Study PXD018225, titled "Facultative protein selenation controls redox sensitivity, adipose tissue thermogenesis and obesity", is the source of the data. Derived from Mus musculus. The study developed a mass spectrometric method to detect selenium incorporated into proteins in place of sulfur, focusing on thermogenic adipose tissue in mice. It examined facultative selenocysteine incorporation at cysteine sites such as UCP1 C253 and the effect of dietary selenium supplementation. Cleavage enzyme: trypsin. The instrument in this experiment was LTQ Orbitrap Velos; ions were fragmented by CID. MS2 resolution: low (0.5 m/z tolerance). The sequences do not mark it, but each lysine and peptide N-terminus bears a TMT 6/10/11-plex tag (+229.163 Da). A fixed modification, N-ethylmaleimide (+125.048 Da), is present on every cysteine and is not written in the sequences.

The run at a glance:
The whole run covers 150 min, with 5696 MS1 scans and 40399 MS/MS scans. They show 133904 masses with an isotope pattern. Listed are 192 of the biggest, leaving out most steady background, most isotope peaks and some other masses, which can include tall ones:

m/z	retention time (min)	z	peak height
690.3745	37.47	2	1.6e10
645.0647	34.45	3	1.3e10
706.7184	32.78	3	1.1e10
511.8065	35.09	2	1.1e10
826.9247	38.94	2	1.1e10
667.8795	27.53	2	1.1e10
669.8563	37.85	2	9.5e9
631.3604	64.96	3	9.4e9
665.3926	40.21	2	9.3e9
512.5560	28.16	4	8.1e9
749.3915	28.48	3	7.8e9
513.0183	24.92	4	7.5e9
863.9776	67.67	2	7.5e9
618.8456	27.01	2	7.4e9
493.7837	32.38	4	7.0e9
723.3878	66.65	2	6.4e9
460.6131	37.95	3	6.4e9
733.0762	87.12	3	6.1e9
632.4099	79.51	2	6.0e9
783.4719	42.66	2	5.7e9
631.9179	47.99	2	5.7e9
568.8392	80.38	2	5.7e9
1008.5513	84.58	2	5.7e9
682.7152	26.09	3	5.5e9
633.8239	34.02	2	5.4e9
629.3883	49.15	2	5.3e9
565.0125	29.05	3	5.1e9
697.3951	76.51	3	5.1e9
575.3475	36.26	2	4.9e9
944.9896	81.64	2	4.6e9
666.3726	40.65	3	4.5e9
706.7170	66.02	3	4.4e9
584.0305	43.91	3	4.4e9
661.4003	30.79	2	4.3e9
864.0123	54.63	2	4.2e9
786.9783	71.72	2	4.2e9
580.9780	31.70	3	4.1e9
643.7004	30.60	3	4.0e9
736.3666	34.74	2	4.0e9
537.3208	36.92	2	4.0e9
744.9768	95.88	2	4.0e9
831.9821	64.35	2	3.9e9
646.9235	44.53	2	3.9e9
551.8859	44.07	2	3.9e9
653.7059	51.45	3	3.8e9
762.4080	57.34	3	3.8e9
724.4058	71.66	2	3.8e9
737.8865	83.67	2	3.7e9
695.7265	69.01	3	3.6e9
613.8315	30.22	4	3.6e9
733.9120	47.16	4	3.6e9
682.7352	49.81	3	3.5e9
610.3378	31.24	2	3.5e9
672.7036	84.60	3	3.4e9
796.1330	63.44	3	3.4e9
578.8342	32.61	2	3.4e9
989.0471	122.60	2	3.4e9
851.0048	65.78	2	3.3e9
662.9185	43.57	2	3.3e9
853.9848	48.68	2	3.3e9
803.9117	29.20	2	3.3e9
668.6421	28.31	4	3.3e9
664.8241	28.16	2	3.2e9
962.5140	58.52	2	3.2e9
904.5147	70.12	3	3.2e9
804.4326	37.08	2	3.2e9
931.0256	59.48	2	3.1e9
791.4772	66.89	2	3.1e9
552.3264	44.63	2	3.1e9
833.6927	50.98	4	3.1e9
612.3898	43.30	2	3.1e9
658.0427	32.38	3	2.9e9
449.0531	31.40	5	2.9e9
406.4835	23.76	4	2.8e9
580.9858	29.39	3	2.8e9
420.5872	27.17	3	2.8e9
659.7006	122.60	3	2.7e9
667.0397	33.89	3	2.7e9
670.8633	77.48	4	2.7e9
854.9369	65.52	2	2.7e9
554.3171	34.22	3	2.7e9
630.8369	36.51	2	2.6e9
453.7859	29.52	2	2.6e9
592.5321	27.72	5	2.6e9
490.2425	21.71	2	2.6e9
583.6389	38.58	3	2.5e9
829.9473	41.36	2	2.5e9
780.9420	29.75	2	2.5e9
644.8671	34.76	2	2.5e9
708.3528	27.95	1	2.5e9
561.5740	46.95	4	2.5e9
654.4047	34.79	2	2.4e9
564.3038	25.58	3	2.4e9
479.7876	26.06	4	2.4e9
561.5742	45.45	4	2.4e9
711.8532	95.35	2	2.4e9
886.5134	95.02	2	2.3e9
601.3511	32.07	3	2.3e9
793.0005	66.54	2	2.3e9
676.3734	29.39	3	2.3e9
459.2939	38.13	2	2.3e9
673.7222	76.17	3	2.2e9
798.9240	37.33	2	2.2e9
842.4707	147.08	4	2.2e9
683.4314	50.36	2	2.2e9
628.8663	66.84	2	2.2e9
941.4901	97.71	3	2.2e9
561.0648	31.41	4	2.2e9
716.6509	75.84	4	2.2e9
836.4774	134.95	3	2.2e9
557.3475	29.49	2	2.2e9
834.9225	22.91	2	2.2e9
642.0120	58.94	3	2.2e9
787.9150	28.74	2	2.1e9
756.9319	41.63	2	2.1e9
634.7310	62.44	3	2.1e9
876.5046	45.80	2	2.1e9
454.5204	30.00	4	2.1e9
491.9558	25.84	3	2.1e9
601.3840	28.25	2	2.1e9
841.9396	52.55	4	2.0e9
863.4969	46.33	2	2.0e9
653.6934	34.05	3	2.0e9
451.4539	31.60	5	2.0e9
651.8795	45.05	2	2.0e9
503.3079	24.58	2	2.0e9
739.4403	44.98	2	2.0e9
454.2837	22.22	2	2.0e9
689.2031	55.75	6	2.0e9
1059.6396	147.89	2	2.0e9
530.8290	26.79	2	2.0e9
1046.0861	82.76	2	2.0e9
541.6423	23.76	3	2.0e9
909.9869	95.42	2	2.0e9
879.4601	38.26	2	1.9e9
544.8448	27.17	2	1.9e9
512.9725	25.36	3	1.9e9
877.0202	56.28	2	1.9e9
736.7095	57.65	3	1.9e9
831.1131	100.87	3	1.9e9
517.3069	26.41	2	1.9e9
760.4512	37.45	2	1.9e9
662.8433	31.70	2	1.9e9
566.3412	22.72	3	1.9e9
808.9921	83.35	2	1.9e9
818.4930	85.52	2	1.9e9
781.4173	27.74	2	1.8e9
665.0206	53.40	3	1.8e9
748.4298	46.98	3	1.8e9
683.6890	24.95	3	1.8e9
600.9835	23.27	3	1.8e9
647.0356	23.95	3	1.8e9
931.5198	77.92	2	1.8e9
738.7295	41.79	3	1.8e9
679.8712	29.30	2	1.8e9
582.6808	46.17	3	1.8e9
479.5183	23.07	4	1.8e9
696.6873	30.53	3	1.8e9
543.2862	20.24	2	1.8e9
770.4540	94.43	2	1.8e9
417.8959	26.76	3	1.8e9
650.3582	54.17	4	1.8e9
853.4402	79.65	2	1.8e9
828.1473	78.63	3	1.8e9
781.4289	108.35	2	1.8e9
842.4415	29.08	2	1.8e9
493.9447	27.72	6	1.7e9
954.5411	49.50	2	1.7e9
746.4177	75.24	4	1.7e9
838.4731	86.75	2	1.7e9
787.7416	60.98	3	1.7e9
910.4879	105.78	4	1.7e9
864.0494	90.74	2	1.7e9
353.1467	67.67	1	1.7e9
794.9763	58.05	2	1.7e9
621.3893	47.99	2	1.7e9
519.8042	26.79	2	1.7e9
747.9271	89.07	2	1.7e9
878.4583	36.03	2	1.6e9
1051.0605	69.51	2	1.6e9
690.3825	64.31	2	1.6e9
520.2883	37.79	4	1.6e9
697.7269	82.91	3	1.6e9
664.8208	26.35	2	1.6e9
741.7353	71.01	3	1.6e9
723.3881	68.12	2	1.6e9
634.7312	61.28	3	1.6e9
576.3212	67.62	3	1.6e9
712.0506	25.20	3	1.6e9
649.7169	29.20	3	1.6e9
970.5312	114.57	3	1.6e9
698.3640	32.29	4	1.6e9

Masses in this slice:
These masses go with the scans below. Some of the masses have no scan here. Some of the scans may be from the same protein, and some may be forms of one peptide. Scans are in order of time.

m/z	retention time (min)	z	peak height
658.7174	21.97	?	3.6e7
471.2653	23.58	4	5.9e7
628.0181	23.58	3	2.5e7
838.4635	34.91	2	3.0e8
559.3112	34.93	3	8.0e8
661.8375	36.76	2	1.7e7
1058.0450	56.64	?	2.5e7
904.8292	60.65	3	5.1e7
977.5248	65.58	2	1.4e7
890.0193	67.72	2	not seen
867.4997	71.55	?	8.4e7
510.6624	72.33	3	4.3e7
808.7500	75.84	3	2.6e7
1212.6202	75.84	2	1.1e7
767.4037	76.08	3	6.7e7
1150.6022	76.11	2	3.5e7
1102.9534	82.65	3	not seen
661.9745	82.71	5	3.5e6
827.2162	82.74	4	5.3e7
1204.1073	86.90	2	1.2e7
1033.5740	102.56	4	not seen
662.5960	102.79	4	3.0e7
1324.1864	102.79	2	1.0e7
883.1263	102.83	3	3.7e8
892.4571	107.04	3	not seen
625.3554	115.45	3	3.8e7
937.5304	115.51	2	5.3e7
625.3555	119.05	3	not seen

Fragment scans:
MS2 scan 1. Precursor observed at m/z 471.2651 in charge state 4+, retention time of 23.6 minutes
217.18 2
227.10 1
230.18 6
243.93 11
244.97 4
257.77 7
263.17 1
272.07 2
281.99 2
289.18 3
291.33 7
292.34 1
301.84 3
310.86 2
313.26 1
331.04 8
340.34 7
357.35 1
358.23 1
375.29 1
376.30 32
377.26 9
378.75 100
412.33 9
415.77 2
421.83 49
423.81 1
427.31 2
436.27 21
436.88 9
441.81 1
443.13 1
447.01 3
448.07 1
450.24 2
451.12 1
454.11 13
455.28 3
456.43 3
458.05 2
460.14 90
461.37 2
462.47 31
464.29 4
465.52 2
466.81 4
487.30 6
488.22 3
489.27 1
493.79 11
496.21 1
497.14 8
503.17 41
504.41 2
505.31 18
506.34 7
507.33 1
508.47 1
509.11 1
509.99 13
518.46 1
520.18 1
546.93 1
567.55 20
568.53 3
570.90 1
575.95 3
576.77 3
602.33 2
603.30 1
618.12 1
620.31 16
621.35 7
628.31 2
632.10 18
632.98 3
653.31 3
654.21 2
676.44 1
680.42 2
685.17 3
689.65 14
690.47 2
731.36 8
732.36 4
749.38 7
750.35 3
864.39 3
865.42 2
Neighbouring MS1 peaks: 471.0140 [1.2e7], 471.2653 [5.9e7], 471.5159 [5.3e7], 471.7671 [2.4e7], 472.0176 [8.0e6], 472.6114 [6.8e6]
First choice: FHKFDEDEK
Est. probability: 0.99
Close rivals: none found
Protein: Glycerol-3-phosphate dehydrogenase, mitochondrial (Gpd2, Q64521)
Fragment ions:
mz,ion
376.30,y1
378.75,b5^3
421.83,b6^3
436.27,b3^2
460.14,b7^3
487.30,y2-18
488.22,y2-18 13C
503.17,b8^3
505.31,y2
509.99,b4^2
567.55,b5^2
620.31,y3
621.35,y3 13C
632.10,b6^2
689.65,b7^2
749.38,y4
750.35,y4 13C
864.39,y5

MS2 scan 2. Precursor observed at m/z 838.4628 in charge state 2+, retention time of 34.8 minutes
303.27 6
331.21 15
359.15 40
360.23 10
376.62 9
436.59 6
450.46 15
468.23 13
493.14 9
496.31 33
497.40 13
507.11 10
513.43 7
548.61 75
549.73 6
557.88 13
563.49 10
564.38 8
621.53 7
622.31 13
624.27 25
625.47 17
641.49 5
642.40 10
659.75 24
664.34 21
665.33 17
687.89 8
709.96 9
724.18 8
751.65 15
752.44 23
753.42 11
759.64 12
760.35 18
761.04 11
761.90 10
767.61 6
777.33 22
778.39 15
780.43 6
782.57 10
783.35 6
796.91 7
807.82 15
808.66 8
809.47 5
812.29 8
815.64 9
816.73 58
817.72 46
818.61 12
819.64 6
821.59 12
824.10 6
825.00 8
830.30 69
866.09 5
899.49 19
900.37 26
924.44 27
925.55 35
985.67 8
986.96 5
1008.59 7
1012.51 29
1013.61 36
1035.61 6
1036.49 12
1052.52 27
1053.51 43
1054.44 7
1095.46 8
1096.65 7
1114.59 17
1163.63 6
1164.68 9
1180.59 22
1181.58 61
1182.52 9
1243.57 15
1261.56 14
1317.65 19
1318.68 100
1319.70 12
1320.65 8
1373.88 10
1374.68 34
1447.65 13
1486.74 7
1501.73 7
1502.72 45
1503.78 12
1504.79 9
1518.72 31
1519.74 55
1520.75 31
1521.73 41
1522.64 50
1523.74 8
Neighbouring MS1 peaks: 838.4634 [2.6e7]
First choice: EHQQFITFLQR
Est. probability: 0.99
Close rivals: none found
Protein: Glycerol-3-phosphate acyltransferase 1, mitochondrial (Gpam, Q61586)
Fragment ions:
mz,ion
303.27,y2
331.21,a1
359.15,b1
360.23,b1 13C
468.23,a2
496.31,b2
497.40,b2 13C
624.27,b3
664.34,y5
752.44,b4
753.42,b4 13C
760.35,y6-17
777.33,y6
830.30,precursor-17^2
899.49,b5
924.44,y7
1012.51,b6
1035.61,y8-17
1052.52,y8
1095.46,b7-18
1163.63,y9-17
1180.59,y9
1243.57,b8-17
1317.65,y10
1501.73,b10

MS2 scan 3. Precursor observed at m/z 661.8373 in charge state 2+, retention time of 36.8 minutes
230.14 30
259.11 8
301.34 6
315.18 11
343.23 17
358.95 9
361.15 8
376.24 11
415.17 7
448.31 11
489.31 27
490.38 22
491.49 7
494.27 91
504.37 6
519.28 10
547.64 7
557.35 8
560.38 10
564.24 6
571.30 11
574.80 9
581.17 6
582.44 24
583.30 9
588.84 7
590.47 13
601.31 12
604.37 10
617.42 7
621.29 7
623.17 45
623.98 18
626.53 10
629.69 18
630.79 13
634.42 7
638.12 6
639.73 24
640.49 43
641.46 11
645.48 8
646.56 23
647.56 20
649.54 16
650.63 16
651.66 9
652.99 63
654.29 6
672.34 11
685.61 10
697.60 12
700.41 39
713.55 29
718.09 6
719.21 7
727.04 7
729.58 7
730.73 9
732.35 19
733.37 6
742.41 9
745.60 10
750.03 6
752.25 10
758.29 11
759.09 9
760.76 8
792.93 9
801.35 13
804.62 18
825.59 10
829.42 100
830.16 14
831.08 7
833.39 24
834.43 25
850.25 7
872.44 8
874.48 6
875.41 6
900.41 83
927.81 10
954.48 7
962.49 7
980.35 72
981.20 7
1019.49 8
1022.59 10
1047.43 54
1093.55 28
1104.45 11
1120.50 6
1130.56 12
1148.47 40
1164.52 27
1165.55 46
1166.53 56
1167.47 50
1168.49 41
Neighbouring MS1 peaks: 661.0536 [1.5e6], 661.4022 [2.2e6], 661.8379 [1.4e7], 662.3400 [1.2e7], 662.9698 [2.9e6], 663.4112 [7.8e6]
First choice: ICEEAFTR
Est. probability: 0.99
Close rivals: none found
Protein: 2-oxoglutarate dehydrogenase complex component E1 (Ogdh, Q60597)
Fragment ions:
mz,ion
259.11,y2-17
315.18,a1
343.23,b1
494.27,y4
571.30,b2
623.17,y5
623.98,y5 13C
652.99,precursor-18^2
672.34,a3
700.41,b3
752.25,y6
801.35,a4
829.42,b4
872.44,a5
900.41,b5
962.49,y7-18
980.35,y7
981.20,y7 13C
1019.49,a6
1047.43,b6
1120.50,a7
1130.56,b7-18
1148.47,b7

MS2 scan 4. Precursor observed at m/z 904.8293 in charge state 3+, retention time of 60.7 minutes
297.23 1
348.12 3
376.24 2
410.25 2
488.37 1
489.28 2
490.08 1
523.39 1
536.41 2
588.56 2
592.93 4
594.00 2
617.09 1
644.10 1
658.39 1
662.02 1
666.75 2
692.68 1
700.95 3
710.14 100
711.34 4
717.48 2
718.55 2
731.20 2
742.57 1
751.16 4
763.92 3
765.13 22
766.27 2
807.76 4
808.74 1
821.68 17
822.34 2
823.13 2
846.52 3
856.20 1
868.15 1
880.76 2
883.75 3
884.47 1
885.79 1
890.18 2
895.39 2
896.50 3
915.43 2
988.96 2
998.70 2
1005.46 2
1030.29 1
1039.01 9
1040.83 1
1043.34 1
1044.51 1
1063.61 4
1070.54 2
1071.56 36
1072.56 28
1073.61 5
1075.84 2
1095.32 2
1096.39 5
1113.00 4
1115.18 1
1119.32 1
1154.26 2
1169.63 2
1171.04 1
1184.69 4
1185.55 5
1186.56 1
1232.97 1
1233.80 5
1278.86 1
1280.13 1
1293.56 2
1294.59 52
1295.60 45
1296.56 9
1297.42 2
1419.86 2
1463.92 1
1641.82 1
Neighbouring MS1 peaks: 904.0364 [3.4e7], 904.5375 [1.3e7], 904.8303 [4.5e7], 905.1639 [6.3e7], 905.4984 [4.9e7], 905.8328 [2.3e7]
First choice: unidentified

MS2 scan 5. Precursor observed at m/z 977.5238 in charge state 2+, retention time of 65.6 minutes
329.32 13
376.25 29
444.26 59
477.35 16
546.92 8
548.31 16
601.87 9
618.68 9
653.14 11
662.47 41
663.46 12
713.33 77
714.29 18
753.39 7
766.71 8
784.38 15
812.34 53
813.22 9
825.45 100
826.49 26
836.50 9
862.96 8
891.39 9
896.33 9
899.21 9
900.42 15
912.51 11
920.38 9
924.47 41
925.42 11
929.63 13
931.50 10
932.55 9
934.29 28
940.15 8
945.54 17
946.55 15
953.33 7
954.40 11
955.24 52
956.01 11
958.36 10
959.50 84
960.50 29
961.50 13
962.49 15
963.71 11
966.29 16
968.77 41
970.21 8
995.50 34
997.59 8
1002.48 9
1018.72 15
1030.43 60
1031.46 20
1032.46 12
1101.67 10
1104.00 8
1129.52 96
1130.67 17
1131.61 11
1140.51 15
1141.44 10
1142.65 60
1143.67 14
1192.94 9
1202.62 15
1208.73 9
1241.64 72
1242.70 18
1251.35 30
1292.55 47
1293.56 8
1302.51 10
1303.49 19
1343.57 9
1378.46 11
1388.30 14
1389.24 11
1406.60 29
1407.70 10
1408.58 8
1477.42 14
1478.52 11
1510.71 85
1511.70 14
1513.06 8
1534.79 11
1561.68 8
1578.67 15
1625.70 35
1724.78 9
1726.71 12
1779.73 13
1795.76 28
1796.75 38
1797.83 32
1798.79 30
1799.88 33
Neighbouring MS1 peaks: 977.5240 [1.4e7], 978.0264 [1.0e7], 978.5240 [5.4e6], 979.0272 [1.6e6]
First choice: VDGN[-17.0265]DVFAVYNATK
Est. probability: 0.70
Close rivals: something unlisted (0.30)
Protein: 2-oxoisovalerate dehydrogenase subunit alpha, mitochondrial (Bckdha, P50136), if the peptide is right
Fragment ions:
mz,ion
329.32,b1
376.25,y1
444.26,b2
477.35,y2
548.31,y3
662.47,y4
663.46,y4 13C
713.33,b5
714.29,b5 13C
784.38,a6
812.34,b6
813.22,b6 13C
825.45,y5
826.49,y5 13C
924.47,y6
925.42,y6 13C
959.50,b7
960.50,b7 13C
968.77,precursor-18^2
995.50,y7
1002.48,a8
1030.43,b8
1031.46,b8 13C
1129.52,b9
1130.67,b9 13C
1142.65,y8
1143.67,y8 13C
1241.64,y9
1242.70,y9 13C
1292.55,b10
1293.56,b10 13C
1406.60,b11
1407.70,b11 13C
1510.71,y12
1511.70,y12 13C
1561.68,b13-17
1578.67,b13
1625.70,y13

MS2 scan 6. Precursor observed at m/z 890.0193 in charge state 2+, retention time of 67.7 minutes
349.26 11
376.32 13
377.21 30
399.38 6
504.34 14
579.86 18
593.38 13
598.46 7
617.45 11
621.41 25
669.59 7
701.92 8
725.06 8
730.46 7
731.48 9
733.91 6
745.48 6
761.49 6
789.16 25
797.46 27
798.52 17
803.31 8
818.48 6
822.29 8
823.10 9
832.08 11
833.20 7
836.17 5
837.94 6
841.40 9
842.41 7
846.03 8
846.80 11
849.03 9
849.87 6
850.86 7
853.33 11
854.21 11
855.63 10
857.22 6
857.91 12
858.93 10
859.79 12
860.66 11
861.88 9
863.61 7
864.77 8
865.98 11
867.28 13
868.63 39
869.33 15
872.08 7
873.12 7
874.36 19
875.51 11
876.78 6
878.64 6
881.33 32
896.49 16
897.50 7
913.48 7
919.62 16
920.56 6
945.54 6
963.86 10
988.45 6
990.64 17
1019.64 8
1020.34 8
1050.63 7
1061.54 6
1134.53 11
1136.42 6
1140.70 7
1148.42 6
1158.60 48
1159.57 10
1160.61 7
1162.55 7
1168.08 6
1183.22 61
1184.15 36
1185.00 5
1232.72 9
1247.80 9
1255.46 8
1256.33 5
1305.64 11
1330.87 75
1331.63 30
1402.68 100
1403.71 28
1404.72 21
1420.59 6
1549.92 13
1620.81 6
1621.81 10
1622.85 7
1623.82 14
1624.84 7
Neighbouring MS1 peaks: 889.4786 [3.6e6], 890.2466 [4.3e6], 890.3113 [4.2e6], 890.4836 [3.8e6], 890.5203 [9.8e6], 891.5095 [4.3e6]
First choice: FPFPAASTNLQK
Est. probability: 0.99
Close rivals: none found
Protein: Nonsense-mediated mRNA decay factor SMG7 (Smg7, Q5RJH6)
Fragment ions:
mz,ion
349.26,a1
376.32,y1
377.21,b1
504.34,y2
579.86,y9^2
593.38,a3
617.45,y3
621.41,b3
701.92,y11^2
731.48,y4
761.49,a5
881.33,precursor-18^2
919.62,y6
920.56,y6 13C
990.64,y7
1061.54,y8
1140.70,y9-18
1158.60,y9
1159.57,y9 13C
1162.55,b9
1305.64,y10
1402.68,y11

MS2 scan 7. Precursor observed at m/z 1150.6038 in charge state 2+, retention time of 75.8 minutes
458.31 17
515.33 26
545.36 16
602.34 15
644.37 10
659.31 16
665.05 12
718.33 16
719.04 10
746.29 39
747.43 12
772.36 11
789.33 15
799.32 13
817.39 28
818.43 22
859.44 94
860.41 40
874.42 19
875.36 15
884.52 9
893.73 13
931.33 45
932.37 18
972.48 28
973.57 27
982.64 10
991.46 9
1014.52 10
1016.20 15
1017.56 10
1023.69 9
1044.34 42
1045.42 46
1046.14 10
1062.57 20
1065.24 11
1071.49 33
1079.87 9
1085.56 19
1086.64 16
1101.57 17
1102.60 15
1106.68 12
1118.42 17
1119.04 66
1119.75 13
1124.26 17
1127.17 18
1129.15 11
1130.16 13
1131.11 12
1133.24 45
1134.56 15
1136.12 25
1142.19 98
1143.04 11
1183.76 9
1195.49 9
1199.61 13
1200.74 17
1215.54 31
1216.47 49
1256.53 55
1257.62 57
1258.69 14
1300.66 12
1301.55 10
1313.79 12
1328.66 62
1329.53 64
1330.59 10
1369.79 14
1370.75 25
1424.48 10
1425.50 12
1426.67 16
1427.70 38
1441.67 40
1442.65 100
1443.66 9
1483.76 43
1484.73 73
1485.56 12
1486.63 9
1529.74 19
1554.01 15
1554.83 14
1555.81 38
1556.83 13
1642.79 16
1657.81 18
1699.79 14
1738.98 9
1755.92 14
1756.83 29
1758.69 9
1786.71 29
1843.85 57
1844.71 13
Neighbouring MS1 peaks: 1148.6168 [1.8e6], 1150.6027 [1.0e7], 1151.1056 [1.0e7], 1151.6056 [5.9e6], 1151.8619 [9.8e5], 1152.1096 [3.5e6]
First choice: CSGGSAGGLGNLISQEQLVR
Est. probability: 0.99
Close rivals: none found
Protein: Glycerol-3-phosphate acyltransferase 1, mitochondrial (Gpam, Q61586)
Fragment ions:
mz,ion
458.31,b1
515.33,y4
602.34,b3
644.37,y5
659.31,b4
718.33,a5
746.29,b5
747.43,b5 13C
772.36,y6
789.33,a6
799.32,b6-18
817.39,b6
859.44,y7
860.41,y7 13C
874.42,b7
931.33,b8
932.37,b8 13C
972.48,y8
1044.34,b9
1085.56,y9
1086.64,y9 13C
1101.57,b10
1199.61,y10
1215.54,b11
1256.53,y11
1328.66,b12
1329.53,b12 13C
1369.79,y12
1426.67,y13
1441.67,b13
1483.76,y14
1554.83,y15
1755.92,y18

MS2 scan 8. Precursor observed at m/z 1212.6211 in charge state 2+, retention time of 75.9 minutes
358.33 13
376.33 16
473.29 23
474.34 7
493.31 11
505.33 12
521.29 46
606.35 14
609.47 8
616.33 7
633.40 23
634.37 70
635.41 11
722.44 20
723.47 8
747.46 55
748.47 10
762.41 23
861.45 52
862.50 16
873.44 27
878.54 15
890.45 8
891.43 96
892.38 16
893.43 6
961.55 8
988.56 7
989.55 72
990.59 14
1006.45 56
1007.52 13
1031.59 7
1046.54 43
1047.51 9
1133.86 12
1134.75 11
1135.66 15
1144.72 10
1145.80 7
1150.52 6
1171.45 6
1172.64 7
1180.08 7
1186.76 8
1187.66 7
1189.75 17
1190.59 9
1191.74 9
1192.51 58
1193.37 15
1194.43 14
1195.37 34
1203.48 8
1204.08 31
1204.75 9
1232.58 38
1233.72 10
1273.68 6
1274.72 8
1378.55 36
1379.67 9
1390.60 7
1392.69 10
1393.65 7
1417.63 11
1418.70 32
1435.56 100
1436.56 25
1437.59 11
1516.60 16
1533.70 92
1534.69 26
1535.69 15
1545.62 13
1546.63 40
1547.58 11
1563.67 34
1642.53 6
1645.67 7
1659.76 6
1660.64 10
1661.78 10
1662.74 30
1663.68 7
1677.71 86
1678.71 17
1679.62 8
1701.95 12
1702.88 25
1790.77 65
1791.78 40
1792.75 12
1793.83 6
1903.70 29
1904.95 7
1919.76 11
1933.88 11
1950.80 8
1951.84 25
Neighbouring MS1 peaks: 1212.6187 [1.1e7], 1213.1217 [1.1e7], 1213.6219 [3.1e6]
First choice: QYLLNQGWWDEEQEK
Est. probability: 0.99
Close rivals: none found
Protein: 2-oxoisovalerate dehydrogenase subunit alpha, mitochondrial (Bckdha, P50136)
Fragment ions:
mz,ion
358.33,b1 or y1-18
376.33,y1
493.31,a2
505.33,y2
521.29,b2
606.35,a3
633.40,y3
634.37,b3
635.41,b3 13C
747.46,b4
748.47,b4 13C
762.41,y4
861.45,b5
862.50,b5 13C
873.44,y5-18
891.43,y5
892.38,y5 13C
961.55,a6
988.56,y6-18
989.55,b6
990.59,b6 13C
1006.45,y6
1007.52,y6 13C
1046.54,b7
1047.51,b7 13C
1192.51,y7
1193.37,y7 13C
1203.48,precursor-18^2
1232.58,b8
1233.72,b8 13C
1378.55,y8
1379.67,y8 13C
1390.60,a9
1417.63,y9-18
1418.70,b9
1435.56,y9
1436.56,y9 13C
1516.60,b10-17
1533.70,b10
1534.69,b10 13C
1545.62,y10-18
1546.63,y10-17
1547.58,y10-17 13C
1563.67,y10
1645.67,b11-17
1659.76,y11-18
1660.64,y11-17
1661.78,y11-17 13C
1662.74,b11
1663.68,b11 13C
1677.71,y11
1678.71,y11 13C
1790.77,y12
1919.76,b13

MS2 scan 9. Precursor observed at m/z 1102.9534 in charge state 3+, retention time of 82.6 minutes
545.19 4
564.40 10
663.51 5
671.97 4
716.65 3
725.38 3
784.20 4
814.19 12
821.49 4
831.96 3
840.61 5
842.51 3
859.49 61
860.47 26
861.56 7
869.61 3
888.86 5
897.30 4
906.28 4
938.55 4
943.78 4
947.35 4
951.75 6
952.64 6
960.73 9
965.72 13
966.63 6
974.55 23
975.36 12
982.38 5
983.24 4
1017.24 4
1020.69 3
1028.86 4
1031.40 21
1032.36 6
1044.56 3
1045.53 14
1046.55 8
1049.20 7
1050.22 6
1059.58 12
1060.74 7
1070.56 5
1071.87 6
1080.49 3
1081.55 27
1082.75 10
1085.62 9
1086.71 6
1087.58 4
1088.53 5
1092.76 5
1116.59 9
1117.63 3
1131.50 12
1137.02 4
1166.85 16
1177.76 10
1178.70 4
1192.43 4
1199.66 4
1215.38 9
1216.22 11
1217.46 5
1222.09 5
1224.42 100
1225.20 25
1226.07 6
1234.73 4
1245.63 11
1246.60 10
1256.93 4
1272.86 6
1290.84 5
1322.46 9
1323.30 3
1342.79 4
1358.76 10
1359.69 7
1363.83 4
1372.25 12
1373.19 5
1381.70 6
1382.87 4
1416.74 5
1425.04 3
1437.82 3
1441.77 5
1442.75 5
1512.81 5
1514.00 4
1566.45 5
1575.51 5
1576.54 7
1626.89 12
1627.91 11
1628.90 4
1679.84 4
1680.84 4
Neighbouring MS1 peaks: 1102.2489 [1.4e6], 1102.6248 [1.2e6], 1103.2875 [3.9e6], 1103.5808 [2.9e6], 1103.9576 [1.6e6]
First choice: VTDRNITLSLVANPSHLEAADPVVMGK with an M+1 precursor
Est. probability: 0.85
Close rivals: VTDRNITLSLVAN[+0.9840]PSHLEAADPVVMGK (0.10); VTDRN[+0.9840]ITLSLVANPSHLEAADPVVMGK (0.05)
A deamidated peptide is hard to tell from a heavier isotope of the unmodified one.
Protein: 2-oxoglutarate dehydrogenase complex component E1 (Ogdh, Q60597)
Fragment ions (first sequence):
mz,ion
545.19,b3
564.40,y3
814.19,b13^2
840.61,y14^2
842.51,y6-17
859.49,y6
860.47,y6 13C
965.72,b16-18^2
974.55,y7
975.36,y7 13C
1031.40,b17^2
1045.53,y8
1046.55,y8 13C
1116.59,y9
1117.63,y9 13C
1131.50,b19^2
1166.85,b20^2
1215.38,b21-18^2
1224.42,b21^2
1245.63,y10
1246.60,y10 13C
1322.46,b23^2
1342.79,b10
1358.76,y11
1359.69,y11 13C
1372.25,b24^2 or y24-18^2
1441.77,b11
1442.75,b11 13C
1512.81,b12
1514.00,b12 13C
1626.89,b13
1627.91,b13 13C
1679.84,y14
1680.84,y14 13C

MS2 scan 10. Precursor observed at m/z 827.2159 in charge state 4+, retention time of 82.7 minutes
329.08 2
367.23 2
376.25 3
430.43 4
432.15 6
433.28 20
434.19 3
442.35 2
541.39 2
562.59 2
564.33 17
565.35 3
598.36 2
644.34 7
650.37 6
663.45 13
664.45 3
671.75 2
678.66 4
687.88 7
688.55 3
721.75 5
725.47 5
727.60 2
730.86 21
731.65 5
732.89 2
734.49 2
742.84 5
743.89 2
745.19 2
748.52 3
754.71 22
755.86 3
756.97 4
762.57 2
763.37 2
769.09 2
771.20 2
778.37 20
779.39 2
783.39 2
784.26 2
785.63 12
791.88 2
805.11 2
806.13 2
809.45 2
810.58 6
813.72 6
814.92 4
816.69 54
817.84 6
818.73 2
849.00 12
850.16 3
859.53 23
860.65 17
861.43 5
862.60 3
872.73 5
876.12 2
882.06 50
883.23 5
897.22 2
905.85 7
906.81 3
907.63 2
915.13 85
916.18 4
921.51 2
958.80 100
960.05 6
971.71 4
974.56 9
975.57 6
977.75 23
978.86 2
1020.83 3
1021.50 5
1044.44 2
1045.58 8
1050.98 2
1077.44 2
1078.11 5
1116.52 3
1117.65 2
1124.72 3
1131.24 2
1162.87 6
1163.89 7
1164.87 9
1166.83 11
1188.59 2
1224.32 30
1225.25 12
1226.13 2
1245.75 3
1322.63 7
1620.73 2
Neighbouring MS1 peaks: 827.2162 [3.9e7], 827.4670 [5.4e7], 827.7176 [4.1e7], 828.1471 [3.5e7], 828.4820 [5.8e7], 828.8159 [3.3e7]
First choice: VTDRNITLSLVANPSHLEAADPVVMGK
Est. probability: 0.99
Close rivals: none found
Protein: 2-oxoglutarate dehydrogenase complex component E1 (Ogdh, Q60597)
Fragment ions:
mz,ion
376.25,y1
433.28,y2
434.19,y2 13C
564.33,y3
565.35,y3 13C
663.45,y4
664.45,y4 13C
730.86,b18^3
754.71,b19^3
756.97,b12^2
762.57,y5
778.37,b20^3
791.88,y13^2
816.69,b21^3
849.00,b22^3
859.53,y6
882.06,b23^3
915.13,b24^3
958.80,b25^3
974.56,y7
975.57,y7 13C
977.75,b26^3
1045.58,y8
1124.72,b8-18
1166.83,b20^2
1224.32,b21^2
1245.75,y10

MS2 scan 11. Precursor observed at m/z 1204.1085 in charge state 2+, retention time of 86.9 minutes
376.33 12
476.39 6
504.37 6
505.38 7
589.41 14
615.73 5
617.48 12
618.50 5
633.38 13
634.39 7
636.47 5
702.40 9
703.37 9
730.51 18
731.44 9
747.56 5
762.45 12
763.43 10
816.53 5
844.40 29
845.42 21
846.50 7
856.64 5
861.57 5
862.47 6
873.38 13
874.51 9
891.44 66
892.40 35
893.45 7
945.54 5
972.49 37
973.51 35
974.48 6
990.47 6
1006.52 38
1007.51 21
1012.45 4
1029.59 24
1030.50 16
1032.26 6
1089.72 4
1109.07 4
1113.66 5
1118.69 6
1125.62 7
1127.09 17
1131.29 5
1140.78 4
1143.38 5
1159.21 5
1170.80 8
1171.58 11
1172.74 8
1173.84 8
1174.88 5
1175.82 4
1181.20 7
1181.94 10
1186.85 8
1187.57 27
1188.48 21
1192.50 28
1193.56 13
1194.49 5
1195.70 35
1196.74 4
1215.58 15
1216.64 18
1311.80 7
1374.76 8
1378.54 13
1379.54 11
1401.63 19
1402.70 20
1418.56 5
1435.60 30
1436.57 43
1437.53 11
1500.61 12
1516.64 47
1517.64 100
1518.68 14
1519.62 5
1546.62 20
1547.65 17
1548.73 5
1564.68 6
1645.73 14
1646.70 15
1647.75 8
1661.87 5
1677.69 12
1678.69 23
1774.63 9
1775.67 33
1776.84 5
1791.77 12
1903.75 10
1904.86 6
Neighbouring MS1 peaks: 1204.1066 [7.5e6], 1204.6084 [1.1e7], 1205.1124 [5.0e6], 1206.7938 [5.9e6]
First choice: Q[-17.0265]YLLNQGWWDEEQEK
Est. probability: 0.40
Close rivals: QYLLNQ[-17.0265]GWWDEEQEK (0.15); QYLLN[-17.0265]QGWWDEEQEK (0.15); something unlisted (0.30)
Positional isomers that this scan does not fully resolve.
Protein: 2-oxoisovalerate dehydrogenase subunit alpha, mitochondrial (Bckdha, P50136), if the peptide is right
Fragment ions (first sequence):
mz,ion
376.33,y1
504.37,b2
505.38,y2
589.41,a3
617.48,b3
618.50,b3 13C
633.38,y3
702.40,a4
730.51,b4
731.44,b4 13C
762.45,y4
816.53,a5
844.40,b5
845.42,b5 13C
873.38,y5-18
874.51,y5-18 13C
891.44,y5
892.40,y5 13C
972.49,b6
1006.52,y6
1007.51,y6 13C
1012.45,b7-17
1029.59,b7
1030.50,b7 13C
1187.57,a8
1192.50,y7
1193.56,y7 13C
1215.58,b8
1378.54,y8
1379.54,y8 13C
1401.63,b9
1402.70,b9 13C
1418.56,y9-17
1435.60,y9
1516.64,b10
1546.62,y10-17
1547.65,y10-17 13C
1645.73,b11
1646.70,b11 13C
1677.69,y11
1774.63,b12
1903.75,y13
1904.86,y13 13C

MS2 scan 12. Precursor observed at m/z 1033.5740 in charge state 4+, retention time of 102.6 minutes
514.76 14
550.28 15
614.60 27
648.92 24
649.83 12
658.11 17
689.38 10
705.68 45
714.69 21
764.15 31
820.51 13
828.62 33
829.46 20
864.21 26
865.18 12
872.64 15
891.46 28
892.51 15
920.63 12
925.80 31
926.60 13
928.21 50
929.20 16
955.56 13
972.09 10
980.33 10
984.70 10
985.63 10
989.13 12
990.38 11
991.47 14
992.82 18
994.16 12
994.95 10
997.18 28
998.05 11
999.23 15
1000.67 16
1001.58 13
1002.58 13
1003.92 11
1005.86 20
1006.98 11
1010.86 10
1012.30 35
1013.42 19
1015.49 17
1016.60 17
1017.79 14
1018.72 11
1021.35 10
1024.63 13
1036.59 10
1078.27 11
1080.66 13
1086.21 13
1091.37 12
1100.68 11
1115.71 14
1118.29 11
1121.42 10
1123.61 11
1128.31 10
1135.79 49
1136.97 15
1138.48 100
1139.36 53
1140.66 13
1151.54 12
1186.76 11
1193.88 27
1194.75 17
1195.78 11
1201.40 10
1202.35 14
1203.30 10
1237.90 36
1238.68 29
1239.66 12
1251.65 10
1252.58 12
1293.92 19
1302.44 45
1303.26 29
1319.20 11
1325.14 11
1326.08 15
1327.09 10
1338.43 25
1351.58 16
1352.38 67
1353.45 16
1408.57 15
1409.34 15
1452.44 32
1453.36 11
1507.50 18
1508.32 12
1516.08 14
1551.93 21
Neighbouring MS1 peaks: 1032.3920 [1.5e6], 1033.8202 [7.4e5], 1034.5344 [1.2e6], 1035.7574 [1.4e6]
First choice: SSLATMAHAQSLVEAQPNVDKLVEDHLAVQSLIR with an M+2 precursor
Est. probability: 0.98
Close rivals: none found
Protein: 2-oxoglutarate dehydrogenase complex component E1 (Ogdh, Q60597)
Fragment ions:
mz,ion
689.38,b5
764.15,b13^2
820.51,b6
828.62,b14^2
891.46,b7
892.51,b7 13C
925.80,y14^2
928.21,b16^2
1036.59,y9
1138.48,y18^2
1140.66,b20^2
1151.54,y10
1202.35,y19^2
1237.90,y20^2
1302.44,y21^2
1319.20,b21^2 or b33^3
1408.57,y23^2
1516.08,y25^2

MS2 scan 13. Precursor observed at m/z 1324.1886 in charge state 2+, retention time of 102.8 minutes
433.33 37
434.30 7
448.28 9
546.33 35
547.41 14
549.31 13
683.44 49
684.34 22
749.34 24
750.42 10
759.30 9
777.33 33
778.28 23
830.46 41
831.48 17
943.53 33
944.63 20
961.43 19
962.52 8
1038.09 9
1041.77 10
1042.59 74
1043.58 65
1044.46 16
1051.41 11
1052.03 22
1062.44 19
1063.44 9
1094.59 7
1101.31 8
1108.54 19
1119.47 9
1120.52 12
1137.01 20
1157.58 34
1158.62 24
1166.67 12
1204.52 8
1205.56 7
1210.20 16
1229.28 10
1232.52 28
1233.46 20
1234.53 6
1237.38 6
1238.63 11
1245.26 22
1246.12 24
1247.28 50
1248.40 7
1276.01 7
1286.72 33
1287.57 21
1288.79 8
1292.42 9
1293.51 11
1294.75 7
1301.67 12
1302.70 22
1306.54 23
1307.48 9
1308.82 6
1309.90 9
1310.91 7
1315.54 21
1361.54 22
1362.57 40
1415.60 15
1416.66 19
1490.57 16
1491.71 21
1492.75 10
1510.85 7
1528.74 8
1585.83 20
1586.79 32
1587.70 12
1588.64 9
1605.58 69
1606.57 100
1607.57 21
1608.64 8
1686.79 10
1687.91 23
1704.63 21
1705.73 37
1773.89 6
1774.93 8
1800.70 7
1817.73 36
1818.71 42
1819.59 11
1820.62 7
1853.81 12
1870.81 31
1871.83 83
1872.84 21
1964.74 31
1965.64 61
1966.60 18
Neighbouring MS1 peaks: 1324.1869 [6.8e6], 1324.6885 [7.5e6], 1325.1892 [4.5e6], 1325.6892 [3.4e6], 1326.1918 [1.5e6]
First choice: SMTCPSTGLEEDVLFHIGK
Est. probability: 0.99
Close rivals: none found
Protein: 2-oxoglutarate dehydrogenase complex component E1 (Ogdh, Q60597)
Fragment ions:
mz,ion
433.33,y2
434.30,y2 13C
448.28,b2
546.33,y3
547.41,y3 13C
549.31,b3
683.44,y4
684.34,y4 13C
749.34,a4
759.30,b4-18
777.33,b4
830.46,y5
831.48,y5 13C
943.53,y6
944.63,y6 13C
961.43,b6
962.52,b6 13C
1042.59,y7
1051.41,b16^2
1062.44,b7
1063.44,b7 13C
1101.31,b8-18
1119.47,b8
1157.58,y8
1158.62,y8 13C
1204.52,a9
1232.52,b9
1233.46,b9 13C
1286.72,y9
1287.57,y9 13C
1361.54,b10
1415.60,y10
1490.57,b11
1510.85,y11-18
1528.74,y11
1585.83,y12
1605.58,b12
1686.79,y13 or b13-18
1704.63,b13
1773.89,y14
1774.93,y14 13C
1800.70,b14-17
1817.73,b14
1818.71,b14 13C
1870.81,y15
1964.74,b15

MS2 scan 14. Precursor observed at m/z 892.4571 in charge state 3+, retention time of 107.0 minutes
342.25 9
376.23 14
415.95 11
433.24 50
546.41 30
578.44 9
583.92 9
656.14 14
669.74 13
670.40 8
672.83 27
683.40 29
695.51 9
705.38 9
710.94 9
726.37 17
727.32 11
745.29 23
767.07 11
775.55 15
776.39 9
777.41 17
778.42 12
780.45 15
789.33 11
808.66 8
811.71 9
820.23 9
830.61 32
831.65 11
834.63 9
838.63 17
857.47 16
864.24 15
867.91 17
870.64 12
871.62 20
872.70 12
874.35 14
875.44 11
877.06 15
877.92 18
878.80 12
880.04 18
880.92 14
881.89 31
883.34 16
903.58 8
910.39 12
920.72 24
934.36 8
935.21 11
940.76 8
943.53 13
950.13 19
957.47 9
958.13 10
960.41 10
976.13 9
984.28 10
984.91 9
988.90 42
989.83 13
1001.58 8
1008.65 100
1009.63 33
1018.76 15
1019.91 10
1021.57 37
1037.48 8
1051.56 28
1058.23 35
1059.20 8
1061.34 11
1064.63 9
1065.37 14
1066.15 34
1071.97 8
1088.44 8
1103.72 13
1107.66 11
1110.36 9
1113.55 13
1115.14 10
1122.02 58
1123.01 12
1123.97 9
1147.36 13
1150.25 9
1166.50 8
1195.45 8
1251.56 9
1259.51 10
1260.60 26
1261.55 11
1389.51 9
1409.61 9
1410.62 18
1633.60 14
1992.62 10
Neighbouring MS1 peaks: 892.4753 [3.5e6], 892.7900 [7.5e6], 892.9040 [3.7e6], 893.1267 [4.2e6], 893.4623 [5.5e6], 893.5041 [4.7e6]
First choice: SMTCPS[+27.9949]TGLEEDVLFHIGK
Est. probability: 0.50
Close rivals: SMTCPST[+27.9949]GLEEDVLFHIGK (0.35); something unlisted (0.15)
Positional isomers that this scan does not fully resolve.
Protein: 2-oxoglutarate dehydrogenase complex component E1 (Ogdh, Q60597)
Fragment ions (first sequence):
mz,ion
342.25,y4^2
376.23,y1
415.95,y5^2
433.24,y2
546.41,y3
683.40,y4
695.51,b10^2
777.41,b4
808.66,b12-18^2
830.61,y5
831.65,y5 13C
874.35,b5
943.53,y6
950.13,y15^2
1065.37,b16^2
1122.02,b17^2
1147.36,b8
1260.60,b9
1261.55,b9 13C
1389.51,b10
1633.60,b12

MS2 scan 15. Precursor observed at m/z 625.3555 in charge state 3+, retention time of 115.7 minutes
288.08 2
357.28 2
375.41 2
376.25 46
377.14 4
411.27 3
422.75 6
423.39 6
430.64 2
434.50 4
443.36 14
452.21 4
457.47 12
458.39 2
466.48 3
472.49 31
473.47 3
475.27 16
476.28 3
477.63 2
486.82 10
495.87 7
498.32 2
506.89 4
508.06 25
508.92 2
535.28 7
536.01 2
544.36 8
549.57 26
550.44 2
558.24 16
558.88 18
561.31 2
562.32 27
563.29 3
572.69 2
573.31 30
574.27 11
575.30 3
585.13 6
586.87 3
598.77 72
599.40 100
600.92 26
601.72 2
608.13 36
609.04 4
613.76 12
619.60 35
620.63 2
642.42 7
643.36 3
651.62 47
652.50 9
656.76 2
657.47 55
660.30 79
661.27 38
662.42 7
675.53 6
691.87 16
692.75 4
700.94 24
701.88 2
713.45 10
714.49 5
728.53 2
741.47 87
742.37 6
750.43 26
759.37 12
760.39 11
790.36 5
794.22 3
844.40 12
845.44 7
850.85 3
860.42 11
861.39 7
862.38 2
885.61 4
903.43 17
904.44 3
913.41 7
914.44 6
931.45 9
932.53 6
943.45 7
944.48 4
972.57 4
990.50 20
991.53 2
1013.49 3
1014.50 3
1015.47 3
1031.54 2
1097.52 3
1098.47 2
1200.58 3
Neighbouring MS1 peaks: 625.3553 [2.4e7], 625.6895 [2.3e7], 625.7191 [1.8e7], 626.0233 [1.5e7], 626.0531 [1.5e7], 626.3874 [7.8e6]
First choice: ILQEMVATVSPGMIR
Est. probability: 0.99
Close rivals: none found
Protein: Glycerol-3-phosphate acyltransferase 1, mitochondrial (Gpam, Q61586)
Fragment ions:
mz,ion
288.08,y2
457.47,y9-18^2
466.48,y9^2
472.49,b6^2
508.06,b7^2
549.57,b8-18^2
558.24,b8^2
573.31,y5
574.27,y5 13C
598.77,b9-18^2
608.13,b9^2
619.60,precursor-18^3
651.62,b10^2
660.30,y6
661.27,y6 13C
700.94,y13-18^2
713.45,b4
714.49,b4 13C
759.37,y7
844.40,b5
845.44,b5 13C
860.42,y8
861.39,y8 13C
931.45,y9
932.53,y9 13C
943.45,b6
944.48,b6 13C
1014.50,b7

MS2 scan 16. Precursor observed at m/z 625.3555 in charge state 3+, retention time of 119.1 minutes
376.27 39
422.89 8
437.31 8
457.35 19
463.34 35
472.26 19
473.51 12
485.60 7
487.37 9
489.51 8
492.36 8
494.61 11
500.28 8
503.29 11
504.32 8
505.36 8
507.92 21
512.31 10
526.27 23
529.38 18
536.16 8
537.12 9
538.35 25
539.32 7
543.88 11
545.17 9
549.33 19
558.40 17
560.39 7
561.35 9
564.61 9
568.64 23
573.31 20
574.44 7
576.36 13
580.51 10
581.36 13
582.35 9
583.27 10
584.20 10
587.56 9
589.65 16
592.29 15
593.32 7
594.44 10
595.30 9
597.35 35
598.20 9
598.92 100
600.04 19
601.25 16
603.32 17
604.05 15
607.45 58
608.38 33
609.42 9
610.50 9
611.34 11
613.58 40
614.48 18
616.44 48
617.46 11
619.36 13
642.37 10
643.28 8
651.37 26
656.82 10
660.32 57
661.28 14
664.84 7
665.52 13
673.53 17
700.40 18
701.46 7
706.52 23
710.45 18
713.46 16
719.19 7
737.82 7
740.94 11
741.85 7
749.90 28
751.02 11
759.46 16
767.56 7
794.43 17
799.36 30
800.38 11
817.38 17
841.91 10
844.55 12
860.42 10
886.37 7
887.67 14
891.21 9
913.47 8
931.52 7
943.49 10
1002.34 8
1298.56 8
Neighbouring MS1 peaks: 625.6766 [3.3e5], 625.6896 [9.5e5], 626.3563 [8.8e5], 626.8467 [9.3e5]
The same precursor as scan 15, but 3 min later. The peaks in common include that scan's b7^2, b8^2, b10^2, y5, y6, y7, y8 and y9.
First choice: ILQEMVATVSPGMIR
Est. probability: 0.90
Close rivals: none found
Protein: Glycerol-3-phosphate acyltransferase 1, mitochondrial (Gpam, Q61586)
Fragment ions:
mz,ion
507.92,b7^2
558.40,b8^2
573.31,y5
574.44,y5 13C
581.36,y11^2
598.92,b9-18^2
642.37,y6-18 or b10-18^2
651.37,b10^2
660.32,y6
661.28,y6 13C
713.46,b4
759.46,y7
844.55,b5
860.42,y8
913.47,y9-18
931.52,y9
943.49,b6

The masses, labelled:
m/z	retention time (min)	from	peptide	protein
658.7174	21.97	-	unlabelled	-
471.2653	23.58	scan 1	FHKFDEDEK	Gpd2
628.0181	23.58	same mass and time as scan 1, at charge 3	FHKFDEDEK	Gpd2
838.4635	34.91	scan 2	EHQQFITFLQR	Gpam
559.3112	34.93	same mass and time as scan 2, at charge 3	EHQQFITFLQR	Gpam
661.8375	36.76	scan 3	ICEEAFTR	Ogdh
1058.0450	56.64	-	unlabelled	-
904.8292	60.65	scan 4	unlabelled	-
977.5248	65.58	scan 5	VDGN[-17.0265]DVFAVYNATK (uncertain)	Bckdha, if the peptide is right
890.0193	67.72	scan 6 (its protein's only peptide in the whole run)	FPFPAASTNLQK	Smg7 (rests on one peptide)
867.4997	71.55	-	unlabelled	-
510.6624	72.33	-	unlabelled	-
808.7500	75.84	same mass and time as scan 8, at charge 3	QYLLNQGWWDEEQEK	Bckdha
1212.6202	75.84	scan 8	QYLLNQGWWDEEQEK	Bckdha
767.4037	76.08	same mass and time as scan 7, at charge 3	CSGGSAGGLGNLISQEQLVR	Gpam
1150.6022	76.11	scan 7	CSGGSAGGLGNLISQEQLVR	Gpam
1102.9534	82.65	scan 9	VTDRNITLSLVANPSHLEAADPVVMGK with an M+1 precursor	Ogdh
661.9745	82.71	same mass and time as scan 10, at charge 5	VTDRNITLSLVANPSHLEAADPVVMGK	Ogdh
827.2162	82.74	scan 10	VTDRNITLSLVANPSHLEAADPVVMGK	Ogdh
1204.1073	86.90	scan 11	Q[-17.0265]YLLNQGWWDEEQEK (only a guess)	Bckdha, if the peptide is right
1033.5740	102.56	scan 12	SSLATMAHAQSLVEAQPNVDKLVEDHLAVQSLIR with an M+2 precursor	Ogdh
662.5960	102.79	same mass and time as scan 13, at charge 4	SMTCPSTGLEEDVLFHIGK	Ogdh
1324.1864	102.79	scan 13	SMTCPSTGLEEDVLFHIGK	Ogdh
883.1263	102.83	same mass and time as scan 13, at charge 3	SMTCPSTGLEEDVLFHIGK	Ogdh
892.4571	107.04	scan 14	SMTCPS[+27.9949]TGLEEDVLFHIGK (site uncertain)	Ogdh
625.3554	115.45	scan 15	ILQEMVATVSPGMIR	Gpam
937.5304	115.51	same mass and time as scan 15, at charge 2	ILQEMVATVSPGMIR	Gpam
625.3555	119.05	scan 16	ILQEMVATVSPGMIR	Gpam

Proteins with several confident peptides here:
- Scans 2, 7, 15 and 16: 3 peptides of Glycerol-3-phosphate acyltransferase 1, mitochondrial (Gpam, Q61586). These scans cover residues 173-187, 598-617 and 712-722 of its 827 residues.
- Scans 3, 9, 10, 12, 13 and 14: 4 peptides of 2-oxoglutarate dehydrogenase complex component E1 (Ogdh, Q60597). These scans cover residues 102-135, 361-387, 565-572 and 601-619 of its 1023 residues.